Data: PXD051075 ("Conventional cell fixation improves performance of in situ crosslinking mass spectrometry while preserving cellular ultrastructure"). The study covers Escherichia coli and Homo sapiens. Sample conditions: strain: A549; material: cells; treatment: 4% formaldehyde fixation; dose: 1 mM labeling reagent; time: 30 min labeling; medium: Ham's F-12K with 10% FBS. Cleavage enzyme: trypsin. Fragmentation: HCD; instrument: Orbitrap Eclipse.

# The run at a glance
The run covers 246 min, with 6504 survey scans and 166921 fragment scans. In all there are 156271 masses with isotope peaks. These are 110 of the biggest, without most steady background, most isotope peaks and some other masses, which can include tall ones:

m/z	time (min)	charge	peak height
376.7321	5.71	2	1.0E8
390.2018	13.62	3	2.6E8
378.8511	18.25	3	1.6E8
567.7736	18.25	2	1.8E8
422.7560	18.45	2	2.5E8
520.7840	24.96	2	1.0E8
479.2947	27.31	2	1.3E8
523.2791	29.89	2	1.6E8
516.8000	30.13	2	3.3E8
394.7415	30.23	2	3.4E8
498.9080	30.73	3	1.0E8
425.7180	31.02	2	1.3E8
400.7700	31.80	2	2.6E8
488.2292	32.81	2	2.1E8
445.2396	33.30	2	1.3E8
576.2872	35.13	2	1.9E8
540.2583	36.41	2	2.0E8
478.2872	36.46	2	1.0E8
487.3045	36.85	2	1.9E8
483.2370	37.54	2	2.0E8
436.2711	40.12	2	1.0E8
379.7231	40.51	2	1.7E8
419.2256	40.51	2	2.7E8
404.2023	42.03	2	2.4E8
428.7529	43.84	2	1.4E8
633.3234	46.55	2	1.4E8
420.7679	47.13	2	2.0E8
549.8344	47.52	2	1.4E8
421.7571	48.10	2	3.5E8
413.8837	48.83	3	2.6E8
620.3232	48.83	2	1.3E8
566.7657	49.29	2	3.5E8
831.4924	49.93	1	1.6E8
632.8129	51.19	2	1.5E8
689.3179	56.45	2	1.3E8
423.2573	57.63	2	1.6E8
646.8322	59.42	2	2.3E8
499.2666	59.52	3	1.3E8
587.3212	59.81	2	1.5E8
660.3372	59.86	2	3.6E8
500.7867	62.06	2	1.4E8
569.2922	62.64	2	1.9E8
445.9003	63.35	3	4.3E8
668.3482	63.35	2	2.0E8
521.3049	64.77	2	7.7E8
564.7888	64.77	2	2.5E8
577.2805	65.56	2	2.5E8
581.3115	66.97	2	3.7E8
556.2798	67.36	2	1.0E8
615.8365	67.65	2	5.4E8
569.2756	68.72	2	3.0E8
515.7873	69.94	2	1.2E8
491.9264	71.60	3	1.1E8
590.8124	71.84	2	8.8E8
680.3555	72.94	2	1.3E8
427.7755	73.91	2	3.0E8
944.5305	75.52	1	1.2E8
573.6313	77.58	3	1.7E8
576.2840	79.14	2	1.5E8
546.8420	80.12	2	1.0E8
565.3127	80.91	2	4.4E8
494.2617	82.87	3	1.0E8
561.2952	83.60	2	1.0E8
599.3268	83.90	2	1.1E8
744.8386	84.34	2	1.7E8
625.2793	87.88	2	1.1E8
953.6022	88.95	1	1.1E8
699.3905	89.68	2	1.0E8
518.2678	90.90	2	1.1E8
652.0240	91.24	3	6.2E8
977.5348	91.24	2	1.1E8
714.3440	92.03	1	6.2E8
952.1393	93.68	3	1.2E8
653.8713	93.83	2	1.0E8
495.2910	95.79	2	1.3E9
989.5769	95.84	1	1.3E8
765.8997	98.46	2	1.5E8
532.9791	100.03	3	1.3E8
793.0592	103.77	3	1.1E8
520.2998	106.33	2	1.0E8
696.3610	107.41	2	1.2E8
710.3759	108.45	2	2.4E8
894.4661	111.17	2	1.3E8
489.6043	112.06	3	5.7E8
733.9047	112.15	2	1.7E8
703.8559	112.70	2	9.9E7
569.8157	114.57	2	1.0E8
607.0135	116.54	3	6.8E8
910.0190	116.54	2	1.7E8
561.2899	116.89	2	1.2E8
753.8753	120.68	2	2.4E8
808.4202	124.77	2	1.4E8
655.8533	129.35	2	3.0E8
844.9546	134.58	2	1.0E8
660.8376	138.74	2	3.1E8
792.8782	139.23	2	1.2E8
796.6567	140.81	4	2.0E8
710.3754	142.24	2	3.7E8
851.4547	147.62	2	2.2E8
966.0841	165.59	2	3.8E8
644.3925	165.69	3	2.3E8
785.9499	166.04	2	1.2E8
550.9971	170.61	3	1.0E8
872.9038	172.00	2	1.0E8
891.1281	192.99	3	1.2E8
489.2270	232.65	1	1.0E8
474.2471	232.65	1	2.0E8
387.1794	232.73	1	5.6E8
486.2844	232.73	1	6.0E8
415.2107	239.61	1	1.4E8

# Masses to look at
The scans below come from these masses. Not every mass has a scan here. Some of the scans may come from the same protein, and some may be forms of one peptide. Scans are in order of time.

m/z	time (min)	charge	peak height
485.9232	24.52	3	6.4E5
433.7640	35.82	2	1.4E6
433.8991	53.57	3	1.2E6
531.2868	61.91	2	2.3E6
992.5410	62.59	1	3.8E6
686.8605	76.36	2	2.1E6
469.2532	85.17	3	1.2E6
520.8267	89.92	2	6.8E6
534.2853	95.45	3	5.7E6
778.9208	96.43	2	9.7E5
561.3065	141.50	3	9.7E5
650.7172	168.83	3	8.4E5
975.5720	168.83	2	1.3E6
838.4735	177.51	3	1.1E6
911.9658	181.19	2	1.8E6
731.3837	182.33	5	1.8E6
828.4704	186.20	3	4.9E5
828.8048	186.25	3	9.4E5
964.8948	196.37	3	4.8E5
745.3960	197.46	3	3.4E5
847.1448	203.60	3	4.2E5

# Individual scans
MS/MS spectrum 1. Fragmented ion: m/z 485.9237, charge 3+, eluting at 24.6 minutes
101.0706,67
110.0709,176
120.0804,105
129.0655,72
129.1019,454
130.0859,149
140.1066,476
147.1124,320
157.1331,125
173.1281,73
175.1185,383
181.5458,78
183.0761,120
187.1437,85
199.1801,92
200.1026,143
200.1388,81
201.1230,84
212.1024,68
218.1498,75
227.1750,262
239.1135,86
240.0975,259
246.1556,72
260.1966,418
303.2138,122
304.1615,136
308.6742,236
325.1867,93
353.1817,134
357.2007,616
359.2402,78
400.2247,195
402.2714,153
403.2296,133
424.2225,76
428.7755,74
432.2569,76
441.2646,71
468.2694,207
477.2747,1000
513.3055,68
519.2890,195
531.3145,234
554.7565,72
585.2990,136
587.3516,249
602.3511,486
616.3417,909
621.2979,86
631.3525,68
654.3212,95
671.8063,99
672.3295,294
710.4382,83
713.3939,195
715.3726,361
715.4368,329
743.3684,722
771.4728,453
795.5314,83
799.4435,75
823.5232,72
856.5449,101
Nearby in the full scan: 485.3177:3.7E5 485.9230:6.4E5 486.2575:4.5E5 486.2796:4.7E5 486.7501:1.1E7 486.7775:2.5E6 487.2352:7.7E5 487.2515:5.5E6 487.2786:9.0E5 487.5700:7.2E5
Interpreted peaks: 175.1185 = y1+ +R | 246.1556 = y2+ +A | 432.2569 = y4+ +SV | 519.2890 = y5+ +S | 616.3417 = y6+ +P | 308.6742 = y6++ | 713.3939 = y7+ +P | 357.2007 = y7++ | 585.2990 = b4+ | 672.3295 = b5+ +S | 743.3684 = b6+ +A | 654.3212 = b5-H2O+ | 157.1331 = a1+ | 715.3726 = a6+ | 353.1817 = int SAPP
ID: K[Propionyl]REDSAPPSSVAR
Conf.: leaning
Protein: GTP-binding protein 4 (GTPBP4, Q9BZE4), if the peptide is right

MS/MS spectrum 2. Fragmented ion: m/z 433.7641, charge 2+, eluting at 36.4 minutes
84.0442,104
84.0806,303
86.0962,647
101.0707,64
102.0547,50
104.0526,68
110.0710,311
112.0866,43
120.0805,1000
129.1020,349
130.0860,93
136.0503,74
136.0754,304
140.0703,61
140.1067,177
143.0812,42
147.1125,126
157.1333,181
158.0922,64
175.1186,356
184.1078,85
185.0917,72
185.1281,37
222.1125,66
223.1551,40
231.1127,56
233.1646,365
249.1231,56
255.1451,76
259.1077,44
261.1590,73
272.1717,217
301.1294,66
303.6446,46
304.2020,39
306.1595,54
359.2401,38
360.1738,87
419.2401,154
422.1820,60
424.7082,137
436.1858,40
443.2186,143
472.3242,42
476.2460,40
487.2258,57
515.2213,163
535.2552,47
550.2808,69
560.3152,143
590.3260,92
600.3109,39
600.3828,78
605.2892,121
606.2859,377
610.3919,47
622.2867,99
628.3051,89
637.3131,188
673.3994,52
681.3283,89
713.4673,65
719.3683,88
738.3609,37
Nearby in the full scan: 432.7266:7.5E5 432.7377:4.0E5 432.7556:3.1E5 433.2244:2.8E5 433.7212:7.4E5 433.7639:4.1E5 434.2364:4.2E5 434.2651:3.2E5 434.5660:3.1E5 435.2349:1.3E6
Interpreted peaks: -
ID: unidentified

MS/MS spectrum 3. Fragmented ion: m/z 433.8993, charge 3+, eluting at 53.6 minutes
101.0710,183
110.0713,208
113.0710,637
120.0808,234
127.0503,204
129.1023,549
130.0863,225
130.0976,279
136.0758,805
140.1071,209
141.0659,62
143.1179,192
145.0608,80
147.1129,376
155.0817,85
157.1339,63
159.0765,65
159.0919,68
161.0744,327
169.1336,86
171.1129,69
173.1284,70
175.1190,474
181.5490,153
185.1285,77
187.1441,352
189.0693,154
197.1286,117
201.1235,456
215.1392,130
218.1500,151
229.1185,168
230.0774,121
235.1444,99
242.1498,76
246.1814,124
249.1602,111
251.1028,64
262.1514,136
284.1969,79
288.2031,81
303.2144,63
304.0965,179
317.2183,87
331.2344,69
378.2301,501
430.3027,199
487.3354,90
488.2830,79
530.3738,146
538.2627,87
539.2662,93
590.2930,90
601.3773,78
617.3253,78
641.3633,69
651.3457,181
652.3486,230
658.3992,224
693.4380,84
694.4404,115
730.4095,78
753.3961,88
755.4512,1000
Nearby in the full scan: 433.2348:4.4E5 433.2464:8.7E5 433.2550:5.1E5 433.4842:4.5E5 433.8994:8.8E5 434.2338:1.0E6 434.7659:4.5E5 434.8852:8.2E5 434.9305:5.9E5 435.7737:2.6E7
Interpreted peaks: 175.1190 = y1+ +R | 303.2144 = y2+ +K | 487.3354 = y4+ +AL | 601.3773 = y5+ +N | 658.3992 = y6+ +G | 755.4512 = y7+ +P | 378.2301 = y7++ | 189.0693 = b2+ +GM | 304.0965 = b3+ +D | 161.0744 = a2+ | 101.0710 = immonium Q
ID: GMDLQPGNALKR
Conf.: confident
Protein: Leucine-rich repeat-containing protein 47 (LRRC47, Q8N1G4)

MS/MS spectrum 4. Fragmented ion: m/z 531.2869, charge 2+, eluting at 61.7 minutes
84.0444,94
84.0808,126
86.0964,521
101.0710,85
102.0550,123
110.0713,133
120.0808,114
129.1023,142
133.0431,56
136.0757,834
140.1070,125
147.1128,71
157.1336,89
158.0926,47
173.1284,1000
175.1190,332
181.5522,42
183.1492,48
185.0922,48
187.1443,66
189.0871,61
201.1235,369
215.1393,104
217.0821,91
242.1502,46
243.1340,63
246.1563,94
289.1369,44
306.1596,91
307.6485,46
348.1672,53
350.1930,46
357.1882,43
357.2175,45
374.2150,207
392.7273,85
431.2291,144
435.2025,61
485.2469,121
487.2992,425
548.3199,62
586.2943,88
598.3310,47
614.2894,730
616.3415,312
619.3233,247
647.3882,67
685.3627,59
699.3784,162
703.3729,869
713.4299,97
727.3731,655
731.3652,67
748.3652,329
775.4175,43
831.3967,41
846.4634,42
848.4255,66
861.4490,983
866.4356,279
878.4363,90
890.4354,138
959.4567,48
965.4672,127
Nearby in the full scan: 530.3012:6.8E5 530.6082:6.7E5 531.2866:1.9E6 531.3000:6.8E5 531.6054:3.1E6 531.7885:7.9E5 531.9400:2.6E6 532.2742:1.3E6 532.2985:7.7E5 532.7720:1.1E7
Interpreted peaks: 175.1190 = y1+ +R | 306.1596 = y2+ +M | 435.2025 = y3+ +E | 619.3233 = y4+ +K[Propionyl] | 748.3652 = y5+ +E | 861.4490 = y6+ +L | 431.2291 = y6++ | 201.1235 = b2+ +TV | 158.0926 = y1-NH3+ | 173.1284 = a2+ | 84.0444 = immonium E-H2O | 86.0964 = immonium L/I | 102.0550 = immonium E
ID: TVLEK[Propionyl]EMR
Conf.: fairly confident
Protein: GTP-binding protein 4 (GTPBP4, Q9BZE4)

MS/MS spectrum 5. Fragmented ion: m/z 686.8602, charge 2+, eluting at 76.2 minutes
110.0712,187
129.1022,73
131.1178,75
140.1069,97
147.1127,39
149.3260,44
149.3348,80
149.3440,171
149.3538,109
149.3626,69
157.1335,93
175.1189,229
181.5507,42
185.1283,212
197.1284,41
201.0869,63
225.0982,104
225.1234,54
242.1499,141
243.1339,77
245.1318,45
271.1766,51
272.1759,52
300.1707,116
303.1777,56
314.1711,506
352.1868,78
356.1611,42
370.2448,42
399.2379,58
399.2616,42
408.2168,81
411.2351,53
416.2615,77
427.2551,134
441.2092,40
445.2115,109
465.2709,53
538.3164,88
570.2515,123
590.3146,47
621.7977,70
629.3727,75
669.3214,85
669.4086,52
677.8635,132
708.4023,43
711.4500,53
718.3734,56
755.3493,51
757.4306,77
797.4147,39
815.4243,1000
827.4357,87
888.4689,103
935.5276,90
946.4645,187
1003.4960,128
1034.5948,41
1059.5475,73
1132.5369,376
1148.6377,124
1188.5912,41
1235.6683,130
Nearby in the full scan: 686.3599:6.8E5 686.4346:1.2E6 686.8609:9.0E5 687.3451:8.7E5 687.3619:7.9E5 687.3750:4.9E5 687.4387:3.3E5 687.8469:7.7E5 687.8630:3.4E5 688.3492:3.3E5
Interpreted peaks: 147.1127 = y1+ +K | 590.3146 = y6+ | 718.3734 = y8+ +GA | 815.4243 = y9+ +P | 408.2168 = y9++ | 946.4645 = y10+ +M | 1059.5475 = y11+ +L | 1188.5912 = y12+ +E | 185.1283 = b2+ +IA | 314.1711 = b3+ +E | 427.2551 = b4+ +L | 129.1022 = y1-H2O+ | 797.4147 = y9-H2O+ | 157.1335 = a2+ | 399.2616 = a4+ | 441.2092 = int PGASGA | 445.2115 = int AELM
ID: IAELMPGASGAEVK
Conf.: confident
Protein: 26S proteasome regulatory subunit 8 (PSMC5, P62195)
Apparently also in the isolation window: LQEDMQNVLQR, charge 2, m/z 687.35; its peaks: 175.1189 = y1+ | 242.1499 = b2+ | 303.1777 = y2+ | 416.2615 = y3+ | 629.3727 = y5+ | 757.4306 = y6+ | 888.4689 = y7+ | 1003.4960 = y8+ | 1132.5369 = y9+

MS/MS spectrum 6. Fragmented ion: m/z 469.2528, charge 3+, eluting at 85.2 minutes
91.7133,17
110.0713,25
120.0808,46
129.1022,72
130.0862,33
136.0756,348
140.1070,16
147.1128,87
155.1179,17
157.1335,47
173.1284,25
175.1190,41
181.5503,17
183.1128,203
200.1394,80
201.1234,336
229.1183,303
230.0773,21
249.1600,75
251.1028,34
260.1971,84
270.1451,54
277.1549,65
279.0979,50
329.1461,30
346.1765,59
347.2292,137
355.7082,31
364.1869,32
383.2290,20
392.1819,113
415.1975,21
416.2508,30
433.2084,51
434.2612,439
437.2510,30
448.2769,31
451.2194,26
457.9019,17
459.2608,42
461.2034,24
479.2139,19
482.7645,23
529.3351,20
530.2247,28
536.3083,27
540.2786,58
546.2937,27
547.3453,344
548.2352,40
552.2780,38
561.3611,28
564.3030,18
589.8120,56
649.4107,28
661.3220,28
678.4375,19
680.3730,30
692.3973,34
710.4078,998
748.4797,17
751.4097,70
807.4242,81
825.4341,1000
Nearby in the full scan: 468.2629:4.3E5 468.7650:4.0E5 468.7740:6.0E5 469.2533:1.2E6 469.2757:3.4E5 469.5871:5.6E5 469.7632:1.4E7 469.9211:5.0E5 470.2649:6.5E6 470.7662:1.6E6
Interpreted peaks: 175.1190 = y1+ +R | 437.2510 = y3+ +YV | 552.2780 = y4+ +D | 680.3730 = y5+ +K | 751.4097 = y6+ +A | 482.7645 = y8++ +NV | 540.2786 = y9++ +D | 589.8120 = y10++ +V | 200.1394 = a2+ | 136.0756 = immonium Y
ID: NLVDNVAKDYVR
Conf.: fairly confident
Protein: GTP-binding protein 4 (GTPBP4, Q9BZE4)
Apparently also in the isolation window: LDYLSSLK, charge 2, m/z 469.76; its peaks: 147.1128 = y1+ | 229.1183 = b2+ | 260.1971 = y2+ | 347.2292 = y3+ | 392.1819 = b3+ | 434.2612 = y4+ | 547.3453 = y5+ | 710.4078 = y6+ | 825.4341 = y7+

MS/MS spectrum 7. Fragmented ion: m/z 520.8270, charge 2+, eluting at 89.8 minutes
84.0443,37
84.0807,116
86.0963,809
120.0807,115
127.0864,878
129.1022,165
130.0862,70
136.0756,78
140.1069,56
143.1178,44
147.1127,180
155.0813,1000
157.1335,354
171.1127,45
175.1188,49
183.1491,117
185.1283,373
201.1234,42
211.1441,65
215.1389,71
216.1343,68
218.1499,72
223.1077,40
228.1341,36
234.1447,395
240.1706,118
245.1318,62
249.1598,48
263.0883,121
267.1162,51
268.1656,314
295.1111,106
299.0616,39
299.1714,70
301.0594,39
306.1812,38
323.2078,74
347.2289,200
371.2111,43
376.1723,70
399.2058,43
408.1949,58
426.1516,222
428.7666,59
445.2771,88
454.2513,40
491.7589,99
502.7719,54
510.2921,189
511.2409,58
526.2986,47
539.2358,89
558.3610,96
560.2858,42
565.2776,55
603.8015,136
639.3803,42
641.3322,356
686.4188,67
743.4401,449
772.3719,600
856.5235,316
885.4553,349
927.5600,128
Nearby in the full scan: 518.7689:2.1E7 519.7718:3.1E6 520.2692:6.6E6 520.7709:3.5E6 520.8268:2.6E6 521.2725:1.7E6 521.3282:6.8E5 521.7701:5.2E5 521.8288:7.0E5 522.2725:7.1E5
Interpreted peaks: 147.1127 = y1+ +K | 218.1499 = y2+ +A | 445.2771 = y4+ +NI | 558.3610 = y5+ +I | 686.4188 = y6+ +Q | 743.4401 = y7+ +G | 856.5235 = y8+ +L | 428.7666 = y8++ | 927.5600 = y9+ +A | 185.1283 = b2+ +LA | 129.1022 = y1-H2O+ | 130.0862 = y1-NH3+ | 201.1234 = y2-NH3+ | 157.1335 = a2+ | 299.1714 = int LGQ | 84.0443 = immonium Q-NH3 | 84.0807 = immonium K-NH3 | 86.0963 = immonium L/I
ID: LALGQINIAK
Conf.: confident
Protein: GTP-binding protein 4 (GTPBP4, Q9BZE4)
Apparently also in the isolation window: GPLMMYISK, charge 2, m/z 520.27; its peaks: 155.0813 = b2+ | 234.1447 = y2+ | 268.1656 = b3+ | 347.2289 = y3+ | 399.2058 = b4+ | 510.2921 = y4+ | 641.3322 = y5+ | 772.3719 = y6+ | 885.4553 = y7+

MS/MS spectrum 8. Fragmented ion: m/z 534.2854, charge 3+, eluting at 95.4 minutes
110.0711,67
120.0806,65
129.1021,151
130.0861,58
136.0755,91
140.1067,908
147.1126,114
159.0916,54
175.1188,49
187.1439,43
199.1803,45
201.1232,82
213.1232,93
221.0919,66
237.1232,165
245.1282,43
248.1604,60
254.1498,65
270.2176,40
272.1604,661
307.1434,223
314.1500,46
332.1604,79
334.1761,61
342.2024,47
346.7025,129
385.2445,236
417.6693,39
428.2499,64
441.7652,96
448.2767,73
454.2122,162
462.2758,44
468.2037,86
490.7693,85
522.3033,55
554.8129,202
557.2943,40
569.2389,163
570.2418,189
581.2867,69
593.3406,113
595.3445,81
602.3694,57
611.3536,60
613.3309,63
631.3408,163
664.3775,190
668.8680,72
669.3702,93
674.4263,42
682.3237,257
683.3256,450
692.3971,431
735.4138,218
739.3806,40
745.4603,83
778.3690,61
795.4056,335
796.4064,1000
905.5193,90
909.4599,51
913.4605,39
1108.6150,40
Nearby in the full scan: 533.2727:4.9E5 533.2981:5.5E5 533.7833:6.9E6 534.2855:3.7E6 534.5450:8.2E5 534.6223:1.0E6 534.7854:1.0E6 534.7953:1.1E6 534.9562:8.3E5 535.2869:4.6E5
Interpreted peaks: 147.1126 = y1+ +K | 248.1604 = y2+ +T | 448.2767 = y4+ +SI | 595.3445 = y5+ +F | 692.3971 = y6+ +P | 346.7025 = y6++ | 468.2037 = b4+ | 581.2867 = b5+ +I | 909.4599 = b8+ +TNI | 129.1021 = y1-H2O+ | 130.0861 = y1-NH3+ | 778.3690 = b7-H2O+ | 110.0711 = immonium H | 120.0806 = immonium F
ID: VC[Carbamidomethyl]AHITNIPFSITK
Conf.: fairly confident
Protein: RNA-binding protein 12 (RBM12, Q9NTZ6)

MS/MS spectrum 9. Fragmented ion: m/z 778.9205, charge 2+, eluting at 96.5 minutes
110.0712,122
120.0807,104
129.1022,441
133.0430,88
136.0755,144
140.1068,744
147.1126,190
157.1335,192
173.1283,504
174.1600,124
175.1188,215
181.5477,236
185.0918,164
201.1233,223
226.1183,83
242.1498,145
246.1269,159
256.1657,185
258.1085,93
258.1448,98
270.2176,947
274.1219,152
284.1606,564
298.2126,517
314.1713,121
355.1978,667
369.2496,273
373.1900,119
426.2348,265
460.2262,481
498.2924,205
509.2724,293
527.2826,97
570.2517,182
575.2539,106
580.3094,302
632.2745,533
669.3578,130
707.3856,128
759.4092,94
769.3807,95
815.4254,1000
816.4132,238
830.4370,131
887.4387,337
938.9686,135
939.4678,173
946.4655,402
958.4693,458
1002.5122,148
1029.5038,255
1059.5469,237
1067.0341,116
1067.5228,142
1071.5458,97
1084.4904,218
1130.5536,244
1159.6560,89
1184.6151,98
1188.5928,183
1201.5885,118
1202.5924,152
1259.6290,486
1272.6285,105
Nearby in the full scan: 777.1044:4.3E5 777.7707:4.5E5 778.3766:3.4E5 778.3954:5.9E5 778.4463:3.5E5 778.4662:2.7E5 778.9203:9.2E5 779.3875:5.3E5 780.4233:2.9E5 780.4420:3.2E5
Interpreted peaks: 147.1126 = y1+ +K | 815.4254 = y9+ | 946.4655 = y10+ +M | 1059.5469 = y11+ +L | 1188.5928 = y12+ +E | 1259.6290 = y13+ +A | 298.2126 = b2+ +K[Propionyl]I | 369.2496 = b3+ +A | 498.2924 = b4+ +E | 129.1022 = y1-H2O+ | 157.1335 = a1+ | 270.2176 = a2+ | 226.1183 = int PGA | 258.1085 = int GAE | 314.1713 = int IAE
ID: K[Propionyl]IAELMPGASGAEVK
Conf.: tentative
Protein: 26S proteasome regulatory subunit 8 (PSMC5, P62195), if the peptide is right

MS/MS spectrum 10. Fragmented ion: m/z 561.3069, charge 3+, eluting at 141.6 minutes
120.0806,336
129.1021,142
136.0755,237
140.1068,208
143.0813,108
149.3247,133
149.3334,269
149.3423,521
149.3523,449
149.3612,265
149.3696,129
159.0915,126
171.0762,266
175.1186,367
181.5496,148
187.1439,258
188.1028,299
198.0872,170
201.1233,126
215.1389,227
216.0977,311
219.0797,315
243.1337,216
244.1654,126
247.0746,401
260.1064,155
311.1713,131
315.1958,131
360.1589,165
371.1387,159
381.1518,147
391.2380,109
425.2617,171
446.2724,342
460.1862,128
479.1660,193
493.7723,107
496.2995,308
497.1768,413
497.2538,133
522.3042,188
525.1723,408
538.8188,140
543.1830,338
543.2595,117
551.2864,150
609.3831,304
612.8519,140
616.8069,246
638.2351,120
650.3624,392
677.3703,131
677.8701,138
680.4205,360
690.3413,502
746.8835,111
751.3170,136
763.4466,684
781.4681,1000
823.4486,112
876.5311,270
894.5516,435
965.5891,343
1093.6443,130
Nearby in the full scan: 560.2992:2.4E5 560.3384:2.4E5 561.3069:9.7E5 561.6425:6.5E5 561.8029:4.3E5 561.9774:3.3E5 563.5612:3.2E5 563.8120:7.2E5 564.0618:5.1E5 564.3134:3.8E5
Interpreted peaks: 175.1186 = y1+ +R | 425.2617 = y3+ +HL | 496.2995 = y4+ +A | 609.3831 = y5+ +L | 680.4205 = y6+ +A | 781.4681 = y7+ +T | 391.2380 = y7++ | 894.5516 = y8+ +I | 965.5891 = y9+ +A | 1093.6443 = y10+ +Q | 612.8519 = y11++ +M | 677.3703 = y12++ +E | 216.0977 = b2+ +NT | 538.8188 = y10-NH3++ | 198.0872 = b2-H2O+ | 311.1713 = b3-H2O+ | 188.1028 = a2+ | 460.1862 = int EMQA | 677.8701 = y12++ 13C
ID: NTIEMQAITALAHLR
Conf.: confident
Protein: GTP-binding protein 4 (GTPBP4, Q9BZE4)

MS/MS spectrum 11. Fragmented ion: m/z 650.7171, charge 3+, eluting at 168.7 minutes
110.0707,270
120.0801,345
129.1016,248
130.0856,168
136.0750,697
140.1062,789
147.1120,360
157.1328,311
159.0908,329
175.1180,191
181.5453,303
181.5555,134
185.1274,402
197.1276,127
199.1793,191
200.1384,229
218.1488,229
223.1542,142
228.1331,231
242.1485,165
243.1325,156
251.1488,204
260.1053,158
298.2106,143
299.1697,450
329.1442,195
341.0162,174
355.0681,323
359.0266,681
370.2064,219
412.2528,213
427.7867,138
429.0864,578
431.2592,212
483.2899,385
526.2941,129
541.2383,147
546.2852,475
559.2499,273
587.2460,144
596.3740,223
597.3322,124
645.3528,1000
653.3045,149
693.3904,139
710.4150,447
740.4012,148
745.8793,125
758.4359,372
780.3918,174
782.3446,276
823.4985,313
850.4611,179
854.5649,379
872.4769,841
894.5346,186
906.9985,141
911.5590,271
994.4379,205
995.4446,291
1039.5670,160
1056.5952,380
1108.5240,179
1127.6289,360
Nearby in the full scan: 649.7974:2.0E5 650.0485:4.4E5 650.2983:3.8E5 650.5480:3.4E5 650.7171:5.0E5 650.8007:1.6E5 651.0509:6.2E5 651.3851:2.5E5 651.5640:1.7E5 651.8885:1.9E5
Compared with scan 7, this peptide measures about 909.49 Da heavier. The peaks in common include that scan's b2+, y1+ and y2+.
Interpreted peaks: 147.1120 = y1+ +K | 218.1488 = y2+ +A | 431.2592 = y4+ +NV | 546.2852 = y5+ +D | 645.3528 = y6+ +V | 758.4359 = y7+ +L | 872.4769 = y8+ +N | 1056.5952 = y9+ +K[Propionyl] | 1127.6289 = y10+ +A | 185.1274 = b2+ +LA | 298.2106 = b3+ +L | 483.2899 = b5+ +GQ | 596.3740 = b6+ +I | 710.4150 = b7+ +N | 823.4985 = b8+ +I | 894.5346 = b9+ +A | 129.1016 = y1-H2O+ | 130.0856 = y1-NH3+ | 200.1384 = y2-H2O+ | 1039.5670 = y9-NH3+ | 693.3904 = b7-NH3+ | 157.1328 = a2+ | 242.1485 = int ALG | 299.1697 = int LGQ | 329.1442 = int VDN | 370.2064 = int AK[Propionyl]N | 412.2528 = int K[Propionyl]NL
ID: LALGQINIAK[Propionyl]NLVDNVAK
Conf.: fairly confident
Protein: GTP-binding protein 4 (GTPBP4, Q9BZE4)

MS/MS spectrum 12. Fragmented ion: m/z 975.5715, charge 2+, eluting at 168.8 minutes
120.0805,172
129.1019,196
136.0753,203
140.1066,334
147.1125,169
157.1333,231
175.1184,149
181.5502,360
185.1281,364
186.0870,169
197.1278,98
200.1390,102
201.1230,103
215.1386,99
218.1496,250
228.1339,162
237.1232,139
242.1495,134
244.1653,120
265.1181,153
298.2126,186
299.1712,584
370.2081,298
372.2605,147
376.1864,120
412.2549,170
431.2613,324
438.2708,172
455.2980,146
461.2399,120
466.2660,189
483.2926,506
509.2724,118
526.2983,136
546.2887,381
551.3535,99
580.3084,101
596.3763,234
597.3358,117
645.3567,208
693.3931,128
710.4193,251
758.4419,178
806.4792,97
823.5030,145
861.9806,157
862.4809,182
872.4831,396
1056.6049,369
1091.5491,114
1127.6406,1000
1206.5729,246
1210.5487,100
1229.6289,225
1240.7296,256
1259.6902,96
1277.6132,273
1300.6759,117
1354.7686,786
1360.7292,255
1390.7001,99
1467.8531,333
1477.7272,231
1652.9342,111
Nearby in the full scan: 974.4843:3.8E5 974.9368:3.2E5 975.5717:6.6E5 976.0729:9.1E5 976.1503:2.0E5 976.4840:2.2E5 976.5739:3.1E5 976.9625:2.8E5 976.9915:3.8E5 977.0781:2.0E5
The same neutral mass as scan 11, in a different charge state and at about the same time. The peaks in common include that scan's y2+, y4+, y5+, y6+, y7+, y8+, y9+ and y10+.
Interpreted peaks: 147.1125 = y1+ +K | 218.1496 = y2+ +A | 431.2613 = y4+ +NV | 546.2887 = y5+ +D | 645.3567 = y6+ +V | 758.4419 = y7+ +L | 872.4831 = y8+ +N | 1056.6049 = y9+ +K[Propionyl] | 1127.6406 = y10+ +A | 1240.7296 = y11+ +I | 1354.7686 = y12+ +N | 1467.8531 = y13+ +I | 1652.9342 = y15+ +GQ | 185.1281 = b2+ +LA | 298.2126 = b3+ +L | 483.2926 = b5+ +GQ | 596.3763 = b6+ +I | 710.4193 = b7+ +N | 823.5030 = b8+ +I | 129.1019 = y1-H2O+ | 200.1390 = y2-H2O+ | 201.1230 = y2-NH3+ | 466.2660 = b5-NH3+ | 693.3931 = b7-NH3+ | 806.4792 = b8-NH3+ | 157.1333 = a2+ | 455.2980 = a5+ | 186.0870 = int GQ | 228.1339 = int IN | 242.1495 = int QI | 299.1712 = int K[Propionyl]N | 370.2081 = int AK[Propionyl]N | 412.2549 = int K[Propionyl]NL
ID: LALGQINIAK[Propionyl]NLVDNVAK
Conf.: fairly confident
Protein: GTP-binding protein 4 (GTPBP4, Q9BZE4)

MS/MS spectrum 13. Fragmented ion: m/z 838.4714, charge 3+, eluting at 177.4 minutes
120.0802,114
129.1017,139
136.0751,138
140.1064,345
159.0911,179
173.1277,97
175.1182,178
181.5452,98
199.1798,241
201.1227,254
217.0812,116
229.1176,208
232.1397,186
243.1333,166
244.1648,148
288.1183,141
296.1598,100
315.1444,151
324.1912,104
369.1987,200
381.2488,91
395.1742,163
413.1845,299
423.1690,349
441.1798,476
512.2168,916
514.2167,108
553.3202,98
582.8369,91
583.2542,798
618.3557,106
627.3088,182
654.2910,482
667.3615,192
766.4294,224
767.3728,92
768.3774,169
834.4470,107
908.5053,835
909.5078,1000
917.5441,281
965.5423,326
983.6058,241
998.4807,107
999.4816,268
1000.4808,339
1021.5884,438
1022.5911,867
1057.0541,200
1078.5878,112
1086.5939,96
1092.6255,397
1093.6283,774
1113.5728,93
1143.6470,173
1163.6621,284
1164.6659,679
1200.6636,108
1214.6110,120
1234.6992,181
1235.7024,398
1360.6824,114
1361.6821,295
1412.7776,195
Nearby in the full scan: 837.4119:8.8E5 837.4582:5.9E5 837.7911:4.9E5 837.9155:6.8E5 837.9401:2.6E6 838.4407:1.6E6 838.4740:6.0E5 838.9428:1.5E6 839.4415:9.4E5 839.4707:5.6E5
Interpreted peaks: -
ID: no reliable match

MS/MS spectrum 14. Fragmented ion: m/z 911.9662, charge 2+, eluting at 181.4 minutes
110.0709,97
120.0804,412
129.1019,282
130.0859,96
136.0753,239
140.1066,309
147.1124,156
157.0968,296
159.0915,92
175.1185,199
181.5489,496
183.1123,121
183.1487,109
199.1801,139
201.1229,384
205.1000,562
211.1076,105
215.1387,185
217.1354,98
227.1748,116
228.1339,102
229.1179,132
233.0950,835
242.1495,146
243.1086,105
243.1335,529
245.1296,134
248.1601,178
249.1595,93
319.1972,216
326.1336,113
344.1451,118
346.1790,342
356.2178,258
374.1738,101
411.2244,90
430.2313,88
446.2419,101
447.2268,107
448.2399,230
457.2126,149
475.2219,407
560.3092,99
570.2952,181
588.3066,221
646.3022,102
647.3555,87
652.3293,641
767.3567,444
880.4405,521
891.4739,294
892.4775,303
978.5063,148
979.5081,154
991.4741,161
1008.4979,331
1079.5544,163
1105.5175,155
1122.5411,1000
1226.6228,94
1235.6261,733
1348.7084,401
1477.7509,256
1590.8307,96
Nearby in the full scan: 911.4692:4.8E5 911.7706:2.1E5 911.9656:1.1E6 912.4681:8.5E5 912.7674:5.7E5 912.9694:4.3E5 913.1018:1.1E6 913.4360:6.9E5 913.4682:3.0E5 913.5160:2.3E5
Interpreted peaks: 147.1124 = y1+ +K | 248.1601 = y2+ +T | 319.1972 = y3+ +A | 448.2399 = y4+ +E | 652.3293 = y6+ +GF | 767.3567 = y7+ +D | 880.4405 = y8+ +L | 1008.4979 = y9+ +Q | 1122.5411 = y10+ +N | 1235.6261 = y11+ +L | 1348.7084 = y12+ +L | 1477.7509 = y13+ +E | 1590.8307 = y14+ +L | 233.0950 = b2+ +TM | 346.1790 = b3+ +L | 475.2219 = b4+ +E | 588.3066 = b5+ +L | 129.1019 = y1-H2O+ | 130.0859 = y1-NH3+ | 430.2313 = y4-H2O+ | 991.4741 = y9-NH3+ | 1105.5175 = y10-NH3+ | 457.2126 = b4-H2O+ | 570.2952 = b5-H2O+ | 205.1000 = a2+ | 447.2268 = a4+ | 560.3092 = a5+ | 199.1801 = int LL-CO | 201.1229 = int LD-CO | 215.1387 = int LE-CO | 217.1354 = int ML-CO | 227.1748 = int LL | 228.1339 = int LN | 229.1179 = int LD | 242.1495 = int QL | 243.1086 = int NQ | 243.1335 = int LE | 245.1296 = int ML | 356.2178 = int LEL | 374.1738 = int MLE | 120.0804 = immonium F
ID: TMLELLNQLDGFEATK
Conf.: confident
Protein: 26S proteasome regulatory subunit 8 (PSMC5, P62195)

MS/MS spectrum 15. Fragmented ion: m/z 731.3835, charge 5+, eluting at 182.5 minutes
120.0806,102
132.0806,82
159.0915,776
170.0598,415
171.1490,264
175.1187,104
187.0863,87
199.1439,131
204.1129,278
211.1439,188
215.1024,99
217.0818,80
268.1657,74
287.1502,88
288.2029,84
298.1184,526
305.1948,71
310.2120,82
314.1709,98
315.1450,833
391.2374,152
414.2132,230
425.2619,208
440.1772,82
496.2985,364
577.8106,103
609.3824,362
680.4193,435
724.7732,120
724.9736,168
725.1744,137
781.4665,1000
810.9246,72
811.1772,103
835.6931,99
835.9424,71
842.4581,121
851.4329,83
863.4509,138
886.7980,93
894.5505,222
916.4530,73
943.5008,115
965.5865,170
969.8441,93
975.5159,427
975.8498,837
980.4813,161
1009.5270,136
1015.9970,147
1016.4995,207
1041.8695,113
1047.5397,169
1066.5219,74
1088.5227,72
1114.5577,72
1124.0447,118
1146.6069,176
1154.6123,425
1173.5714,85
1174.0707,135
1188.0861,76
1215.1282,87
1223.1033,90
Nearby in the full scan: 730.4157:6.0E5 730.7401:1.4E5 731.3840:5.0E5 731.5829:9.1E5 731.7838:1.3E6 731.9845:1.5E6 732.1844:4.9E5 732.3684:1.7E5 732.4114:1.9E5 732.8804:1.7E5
Against scan 10, this peptide measures about 1970.98 Da heavier. Shared peaks include scan 10's y3+, y4+, y5+, y6+, y7+, y7++, y8+ and y9+.
Interpreted peaks: 175.1187 = y1+ +R | 288.2029 = y2+ +L | 425.2619 = y3+ +H | 496.2985 = y4+ +A | 609.3824 = y5+ +L | 305.1948 = y5++ | 680.4193 = y6+ +A | 781.4665 = y7+ +T | 391.2374 = y7++ | 894.5505 = y8+ +I | 965.5865 = y9+ +A | 1146.6069 = y20++ | 975.5159 = y26+++ | 1047.5397 = y28+++ +DT | 315.1450 = b2+ +WQ | 414.2132 = b3+ +V | 298.1184 = b2-NH3+ | 287.1502 = a2+ | 171.1490 = int VV-CO | 199.1439 = int VV | 211.1439 = int PL | 215.1024 = int VD | 217.0818 = int DT | 268.1657 = int PGI | 314.1709 = int VVD | 159.0915 = immonium W | 975.8498 = y26+++ 13C
ID: WQVVDTPGILDHPLEDRNTIEMQAITALAHLR
Conf.: fairly confident
Protein: GTP-binding protein 4 (GTPBP4, Q9BZE4)

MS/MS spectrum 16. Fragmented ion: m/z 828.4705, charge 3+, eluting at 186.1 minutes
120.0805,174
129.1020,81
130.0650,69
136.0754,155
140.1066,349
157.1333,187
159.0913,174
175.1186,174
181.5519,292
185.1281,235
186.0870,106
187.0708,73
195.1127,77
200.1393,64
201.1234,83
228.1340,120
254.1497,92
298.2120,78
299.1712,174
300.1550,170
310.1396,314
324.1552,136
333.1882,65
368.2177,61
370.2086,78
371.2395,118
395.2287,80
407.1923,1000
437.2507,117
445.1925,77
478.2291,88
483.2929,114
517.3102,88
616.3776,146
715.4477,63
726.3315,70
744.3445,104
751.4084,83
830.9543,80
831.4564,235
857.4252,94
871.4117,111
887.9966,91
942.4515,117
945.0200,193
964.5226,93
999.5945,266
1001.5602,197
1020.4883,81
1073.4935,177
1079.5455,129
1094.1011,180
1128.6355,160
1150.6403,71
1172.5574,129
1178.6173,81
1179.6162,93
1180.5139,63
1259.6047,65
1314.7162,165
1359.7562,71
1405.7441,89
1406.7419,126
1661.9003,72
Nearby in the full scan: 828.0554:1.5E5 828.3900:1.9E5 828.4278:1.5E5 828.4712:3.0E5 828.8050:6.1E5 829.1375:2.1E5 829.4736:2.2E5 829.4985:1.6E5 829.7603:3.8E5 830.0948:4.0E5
Against scan 11, the neutral mass is about 533.26 Da heavier. Recurring here: scan 11's b2+, b3+ and b5+. Moved by the same mass: that scan's y2+ to 751.4084 (y6+ here), y4+ to 964.5226 (y8+ here), y5+ to 1079.5455 (y9+ here), y6+ to 1178.6173 (y10+ here), y8+ to 1405.7441 (y12+ here).
Interpreted peaks: 175.1186 = y1+ +R | 437.2507 = y3+ +YV | 751.4084 = y6+ +AKD | 964.5226 = y8+ +NV | 1079.5455 = y9+ +D | 1178.6173 = y10+ +V | 1405.7441 = y12+ +NL | 830.9543 = y14++ +AK[Propionyl] | 185.1281 = b2+ +LA | 298.2120 = b3+ +L | 483.2929 = b5+ +GQ | 157.1333 = a2+ | 136.0754 = immonium Y | 1179.6162 = y10+ 13C | 1406.7419 = y12+ 13C
ID: LALGQINIAK[Propionyl]NLVDNVAKDYVR
Conf.: fairly confident
Protein: GTP-binding protein 4 (GTPBP4, Q9BZE4)

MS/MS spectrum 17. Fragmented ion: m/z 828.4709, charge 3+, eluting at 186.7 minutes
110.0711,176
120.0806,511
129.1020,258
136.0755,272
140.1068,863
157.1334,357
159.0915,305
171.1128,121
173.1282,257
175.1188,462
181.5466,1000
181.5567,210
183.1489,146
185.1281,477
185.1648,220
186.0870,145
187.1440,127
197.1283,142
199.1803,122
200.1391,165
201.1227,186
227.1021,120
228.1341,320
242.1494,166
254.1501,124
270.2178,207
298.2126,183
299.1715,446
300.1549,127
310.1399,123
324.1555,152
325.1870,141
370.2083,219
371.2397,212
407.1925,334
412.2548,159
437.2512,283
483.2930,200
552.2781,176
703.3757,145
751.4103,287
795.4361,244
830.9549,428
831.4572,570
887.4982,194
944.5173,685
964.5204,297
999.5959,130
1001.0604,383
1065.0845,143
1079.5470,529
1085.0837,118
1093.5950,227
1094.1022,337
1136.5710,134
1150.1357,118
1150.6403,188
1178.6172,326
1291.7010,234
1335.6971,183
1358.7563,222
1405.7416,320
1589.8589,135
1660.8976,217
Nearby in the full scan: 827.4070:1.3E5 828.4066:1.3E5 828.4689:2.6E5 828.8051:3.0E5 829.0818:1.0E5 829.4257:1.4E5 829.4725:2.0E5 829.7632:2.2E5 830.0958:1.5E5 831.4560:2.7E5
Same precursor as scan 16. Shared peaks include that scan's y1+, y3+, y6+, y8+, y9+, y10+, y12+ and y14++.
Interpreted peaks: 175.1188 = y1+ +R | 437.2512 = y3+ +YV | 552.2781 = y4+ +D | 751.4103 = y6+ +AK | 964.5204 = y8+ +NV | 1079.5470 = y9+ +D | 1178.6172 = y10+ +V | 1291.7010 = y11+ +L | 1405.7416 = y12+ +N | 703.3757 = y12++ | 1589.8589 = y13+ +K[Propionyl] | 795.4361 = y13++ | 1660.8976 = y14+ +A | 830.9549 = y14++ | 887.4982 = y15++ +I | 944.5173 = y16++ +N | 1001.0604 = y17++ +I | 1065.0845 = y18++ +Q | 1093.5950 = y19++ +G | 1150.1357 = y20++ +L | 185.1281 = b2+ +LA | 298.2126 = b3+ +L | 483.2930 = b5+ +GQ | 1085.0837 = y19-NH3++ | 157.1334 = a2+ | 270.2178 = a3+ | 171.1128 = int LG | 186.0870 = int GQ | 200.1391 = int AK | 228.1341 = int IN | 242.1494 = int QI | 299.1715 = int K[Propionyl]N | 370.2083 = int AK[Propionyl]N | 407.1925 = int KDY | 412.2548 = int K[Propionyl]NL | 136.0755 = immonium Y | 831.4572 = y14++ 13C | 1094.1022 = y19++ 13C | 1150.6403 = y20++ 13C
ID: LALGQINIAK[Propionyl]NLVDNVAKDYVR
Conf.: fairly confident
Protein: GTP-binding protein 4 (GTPBP4, Q9BZE4)

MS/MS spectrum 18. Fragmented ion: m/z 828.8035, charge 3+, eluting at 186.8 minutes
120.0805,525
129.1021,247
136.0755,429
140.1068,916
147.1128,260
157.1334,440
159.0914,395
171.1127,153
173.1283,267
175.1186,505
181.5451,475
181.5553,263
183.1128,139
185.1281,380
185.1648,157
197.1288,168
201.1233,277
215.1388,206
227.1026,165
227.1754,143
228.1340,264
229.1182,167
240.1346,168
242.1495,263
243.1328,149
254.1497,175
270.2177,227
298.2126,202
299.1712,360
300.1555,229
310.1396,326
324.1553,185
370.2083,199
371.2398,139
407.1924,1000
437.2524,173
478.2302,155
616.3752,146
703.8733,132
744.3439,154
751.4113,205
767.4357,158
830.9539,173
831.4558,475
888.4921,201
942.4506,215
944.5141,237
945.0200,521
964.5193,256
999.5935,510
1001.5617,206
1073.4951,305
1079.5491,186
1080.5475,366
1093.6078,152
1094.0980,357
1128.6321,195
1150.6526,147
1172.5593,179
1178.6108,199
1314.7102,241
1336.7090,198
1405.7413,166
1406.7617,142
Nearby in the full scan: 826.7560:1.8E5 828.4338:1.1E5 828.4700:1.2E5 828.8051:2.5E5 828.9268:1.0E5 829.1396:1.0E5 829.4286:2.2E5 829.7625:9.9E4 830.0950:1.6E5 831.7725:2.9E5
Relative to scan 17, the neutral mass is about 1.00 Da heavier. The peaks in common include that scan's b3+, y1+, y3+, y6+, y8+, y9+, y10+ and y12+. Moved by the same mass, divided by the ion's charge: that scan's y14++ to 831.4558, y16++ to 945.0200, y17++ to 1001.5617, y19++ to 1094.0980, y20++ to 1150.6526.
Interpreted peaks: 175.1186 = y1+ +R | 437.2524 = y3+ +YV | 751.4113 = y6+ +AKD | 964.5193 = y8+ +NV | 1079.5491 = y9+ +D | 1178.6108 = y10+ +V | 1405.7413 = y12+ +NL | 831.4558 = y14++ +AK[Carbamidomethyl] | 945.0200 = y16++ +NI | 1001.5617 = y17++ +I | 1094.0980 = y19++ +GQ | 1150.6526 = y20++ +L | 185.1281 = b2+ +LA | 298.2126 = b3+ +L | 157.1334 = a2+ | 270.2177 = a3+ | 242.1495 = int ALG | 299.1712 = int LGQ | 370.2083 = int ALGQ | 407.1924 = int KDY | 478.2302 = int AKDY | 136.0755 = immonium Y
ID: LALGQINIAK[Carbamidomethyl]NLVDNVAKDYVR
Conf.: leaning
Protein: GTP-binding protein 4 (GTPBP4, Q9BZE4), if the peptide is right

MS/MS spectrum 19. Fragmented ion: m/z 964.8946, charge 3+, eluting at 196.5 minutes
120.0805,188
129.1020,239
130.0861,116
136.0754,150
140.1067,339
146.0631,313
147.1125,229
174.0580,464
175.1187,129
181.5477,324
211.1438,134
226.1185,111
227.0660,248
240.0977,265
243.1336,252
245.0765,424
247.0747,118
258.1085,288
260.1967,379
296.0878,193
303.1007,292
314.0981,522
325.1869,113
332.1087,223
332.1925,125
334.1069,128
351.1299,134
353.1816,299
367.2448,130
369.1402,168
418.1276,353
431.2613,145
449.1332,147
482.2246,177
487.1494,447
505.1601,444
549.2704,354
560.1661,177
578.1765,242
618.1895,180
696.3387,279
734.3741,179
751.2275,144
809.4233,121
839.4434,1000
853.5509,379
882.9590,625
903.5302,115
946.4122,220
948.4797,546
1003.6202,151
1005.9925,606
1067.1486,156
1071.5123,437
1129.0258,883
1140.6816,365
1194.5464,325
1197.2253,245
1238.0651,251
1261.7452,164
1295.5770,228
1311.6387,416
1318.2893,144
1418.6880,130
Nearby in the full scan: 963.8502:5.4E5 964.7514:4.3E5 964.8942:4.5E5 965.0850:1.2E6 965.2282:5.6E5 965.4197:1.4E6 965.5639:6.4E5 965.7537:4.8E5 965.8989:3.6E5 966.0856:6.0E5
Interpreted peaks: 147.1125 = y1+ +K | 332.1925 = y3+ +AN | 431.2613 = y4+ +V | 853.5509 = y8+ | 1067.1486 = y18++ | 1140.6816 = y19++ +F | 1197.2253 = y20++ +L | 1261.7452 = y21++ +E | 1318.2893 = y22++ +L | 258.1085 = b2+ +EQ | 129.1020 = y1-H2O+ | 130.0861 = y1-NH3+ | 240.0977 = b2-H2O+ | 353.1816 = b3-H2O+ | 482.2246 = b4-H2O+ | 120.0805 = immonium F
ID: EQLELFQNIRPLFINK[Propionyl]PLIVVANK
Conf.: doubtful
Protein: GTP-binding protein 4 (GTPBP4, Q9BZE4), if the peptide is right

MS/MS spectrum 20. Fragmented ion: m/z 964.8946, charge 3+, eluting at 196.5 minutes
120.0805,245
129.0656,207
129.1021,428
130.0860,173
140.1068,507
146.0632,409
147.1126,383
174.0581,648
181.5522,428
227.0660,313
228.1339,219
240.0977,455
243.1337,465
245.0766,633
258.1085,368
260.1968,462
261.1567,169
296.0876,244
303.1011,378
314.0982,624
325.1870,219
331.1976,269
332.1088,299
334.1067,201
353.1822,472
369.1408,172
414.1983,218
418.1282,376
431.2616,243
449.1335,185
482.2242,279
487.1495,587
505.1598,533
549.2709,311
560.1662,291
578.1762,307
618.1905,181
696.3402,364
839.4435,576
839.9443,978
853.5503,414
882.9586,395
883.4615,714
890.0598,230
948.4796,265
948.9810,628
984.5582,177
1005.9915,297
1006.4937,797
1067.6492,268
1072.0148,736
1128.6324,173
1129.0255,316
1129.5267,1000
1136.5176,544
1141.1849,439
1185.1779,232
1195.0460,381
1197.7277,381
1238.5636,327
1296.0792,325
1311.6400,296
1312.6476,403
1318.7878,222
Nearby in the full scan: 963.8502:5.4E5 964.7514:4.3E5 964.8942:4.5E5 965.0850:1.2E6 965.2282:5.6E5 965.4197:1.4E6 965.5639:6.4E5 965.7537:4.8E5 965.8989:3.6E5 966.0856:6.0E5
Interpreted peaks: 147.1126 = y1+ +K | 261.1567 = y2+ +N | 431.2616 = y4+ +VA | 853.5503 = y8+ | 258.1085 = b2+ +EQ | 129.1021 = y1-H2O+ | 130.0860 = y1-NH3+ | 240.0977 = b2-H2O+ | 353.1822 = b3-H2O+ | 482.2242 = b4-H2O+ | 120.0805 = immonium F
ID: EQLELFQNIRPLFINK[Propionyl]PLIVVANK
Conf.: doubtful
Protein: GTP-binding protein 4 (GTPBP4, Q9BZE4), if the peptide is right

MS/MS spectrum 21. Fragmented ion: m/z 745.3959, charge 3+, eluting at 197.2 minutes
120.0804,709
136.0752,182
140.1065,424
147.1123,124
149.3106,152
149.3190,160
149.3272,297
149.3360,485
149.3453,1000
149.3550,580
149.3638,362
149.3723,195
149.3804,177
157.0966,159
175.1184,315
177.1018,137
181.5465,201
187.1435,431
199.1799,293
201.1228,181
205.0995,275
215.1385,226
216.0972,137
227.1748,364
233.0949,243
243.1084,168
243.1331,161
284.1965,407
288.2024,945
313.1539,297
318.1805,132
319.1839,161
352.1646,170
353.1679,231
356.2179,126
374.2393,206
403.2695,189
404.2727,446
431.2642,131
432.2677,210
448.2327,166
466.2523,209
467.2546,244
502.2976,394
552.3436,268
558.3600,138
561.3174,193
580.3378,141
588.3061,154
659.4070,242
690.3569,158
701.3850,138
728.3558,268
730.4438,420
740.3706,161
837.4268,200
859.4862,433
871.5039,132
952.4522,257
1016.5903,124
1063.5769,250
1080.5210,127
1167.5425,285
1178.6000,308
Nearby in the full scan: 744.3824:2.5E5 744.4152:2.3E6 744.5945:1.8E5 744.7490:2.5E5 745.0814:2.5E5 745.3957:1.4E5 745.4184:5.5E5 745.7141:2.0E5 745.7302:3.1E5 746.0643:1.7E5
Relative to scan 14, this peptide measures about 411.25 Da heavier. Recurring here: that scan's b2+, b5+ and y1+. Shifted by that mass: scan 14's y2+ to 659.4070 (y5+ here), y3+ to 730.4438 (y6+ here), y4+ to 859.4862 (y7+ here), y6+ to 1063.5769 (y9+ here), y7+ to 1178.6000 (y10+ here).
Interpreted peaks: 147.1123 = y1+ +K | 374.2393 = y3+ +NI | 558.3600 = y4+ +K[Propionyl] | 659.4070 = y5+ +T | 730.4438 = y6+ +A | 859.4862 = y7+ +E | 1063.5769 = y9+ +GF | 1178.6000 = y10+ +D | 233.0949 = b2+ +TM | 588.3061 = b5+ +LEL | 701.3850 = b6+ +L | 205.0995 = a2+ | 318.1805 = a3+ | 356.2179 = int LEL | 120.0804 = immonium F
ID: TMLELLNQLDGFEATK[Propionyl]NIK
Conf.: fairly confident
Protein: 26S proteasome regulatory subunit 8 (PSMC5, P62195)

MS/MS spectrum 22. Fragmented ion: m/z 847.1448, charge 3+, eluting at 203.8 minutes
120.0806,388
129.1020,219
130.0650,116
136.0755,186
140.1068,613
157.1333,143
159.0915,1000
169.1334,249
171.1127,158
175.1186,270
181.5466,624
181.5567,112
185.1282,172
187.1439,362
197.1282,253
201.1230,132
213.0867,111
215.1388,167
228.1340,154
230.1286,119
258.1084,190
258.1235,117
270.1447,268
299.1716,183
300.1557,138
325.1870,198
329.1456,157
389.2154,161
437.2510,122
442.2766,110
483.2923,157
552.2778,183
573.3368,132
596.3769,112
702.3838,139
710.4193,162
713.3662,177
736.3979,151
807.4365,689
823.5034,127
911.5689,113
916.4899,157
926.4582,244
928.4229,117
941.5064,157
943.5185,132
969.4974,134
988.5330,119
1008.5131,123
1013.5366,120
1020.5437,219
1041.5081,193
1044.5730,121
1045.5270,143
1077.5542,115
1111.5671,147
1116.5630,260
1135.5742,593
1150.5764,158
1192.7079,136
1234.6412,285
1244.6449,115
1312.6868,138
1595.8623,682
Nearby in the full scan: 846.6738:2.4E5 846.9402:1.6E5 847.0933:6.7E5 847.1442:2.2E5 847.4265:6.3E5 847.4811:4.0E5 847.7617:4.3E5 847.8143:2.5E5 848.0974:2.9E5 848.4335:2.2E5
Against scan 17, the neutral mass is about 56.02 Da heavier. Recurring here: that scan's b2+, b5+, y1+, y3+ and y4+. Shifted by that mass: that scan's y6+ to 807.4365, y8+ to 1020.5437, y9+ to 1135.5742, y10+ to 1234.6412.
Interpreted peaks: 175.1186 = y1+ +R | 437.2510 = y3+ +YV | 552.2778 = y4+ +D | 736.3979 = y5+ +K[Propionyl] | 807.4365 = y6+ +A | 1020.5437 = y8+ +NV | 1135.5742 = y9+ +D | 1234.6412 = y10+ +V | 185.1282 = b2+ +LA | 483.2923 = b5+ +LGQ | 596.3769 = b6+ +I | 710.4193 = b7+ +N | 823.5034 = b8+ +I | 1192.7079 = b11+ +AK[Propionyl]N | 157.1333 = a2+ | 299.1716 = int LGQ | 329.1456 = int VDN | 136.0755 = immonium Y
ID: LALGQINIAK[Propionyl]NLVDNVAK[Propionyl]DYVR
Conf.: fairly confident
Protein: GTP-binding protein 4 (GTPBP4, Q9BZE4)

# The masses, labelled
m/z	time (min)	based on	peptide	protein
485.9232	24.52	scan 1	K[Propionyl]REDSAPPSSVAR (uncertain)	GTPBP4, if the peptide is right
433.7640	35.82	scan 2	unlabelled	-
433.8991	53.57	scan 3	GMDLQPGNALKR	LRRC47
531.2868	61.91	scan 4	TVLEK[Propionyl]EMR	GTPBP4
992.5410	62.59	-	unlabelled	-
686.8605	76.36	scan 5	IAELMPGASGAEVK	PSMC5
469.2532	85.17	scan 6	NLVDNVAKDYVR	GTPBP4
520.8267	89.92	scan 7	LALGQINIAK	GTPBP4
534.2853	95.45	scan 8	VC[Carbamidomethyl]AHITNIPFSITK	RBM12
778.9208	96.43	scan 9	K[Propionyl]IAELMPGASGAEVK (only a guess)	PSMC5, if the peptide is right
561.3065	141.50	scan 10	NTIEMQAITALAHLR	GTPBP4
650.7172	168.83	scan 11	LALGQINIAK[Propionyl]NLVDNVAK	GTPBP4
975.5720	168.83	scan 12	LALGQINIAK[Propionyl]NLVDNVAK	GTPBP4
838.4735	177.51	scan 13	unlabelled	-
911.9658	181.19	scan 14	TMLELLNQLDGFEATK	PSMC5
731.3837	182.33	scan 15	WQVVDTPGILDHPLEDRNTIEMQAITALAHLR	GTPBP4
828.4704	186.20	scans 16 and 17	LALGQINIAK[Propionyl]NLVDNVAKDYVR	GTPBP4
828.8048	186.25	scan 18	LALGQINIAK[Carbamidomethyl]NLVDNVAKDYVR (uncertain)	GTPBP4, if the peptide is right
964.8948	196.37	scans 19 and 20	EQLELFQNIRPLFINK[Propionyl]PLIVVANK (only a guess)	GTPBP4, if the peptide is right
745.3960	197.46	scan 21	TMLELLNQLDGFEATK[Propionyl]NIK	PSMC5
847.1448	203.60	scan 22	LALGQINIAK[Propionyl]NLVDNVAK[Propionyl]DYVR	GTPBP4

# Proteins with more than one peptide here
- Scans 4, 6, 7, 10, 11, 12, 15, 16, 17 and 22: 7 peptides of GTP-binding protein 4 (GTPBP4, Q9BZE4). These scans cover residues 94-115, 217-248 and 518-525 of its 634 residues. Scans 1, 18, 19 and 20 may belong here too.
- Scans 5, 14 and 21: 3 peptides of 26S proteasome regulatory subunit 8 (PSMC5, P62195). These scans cover residues 272-290 and 347-360 of its 406 residues. Scan 9 may belong here too.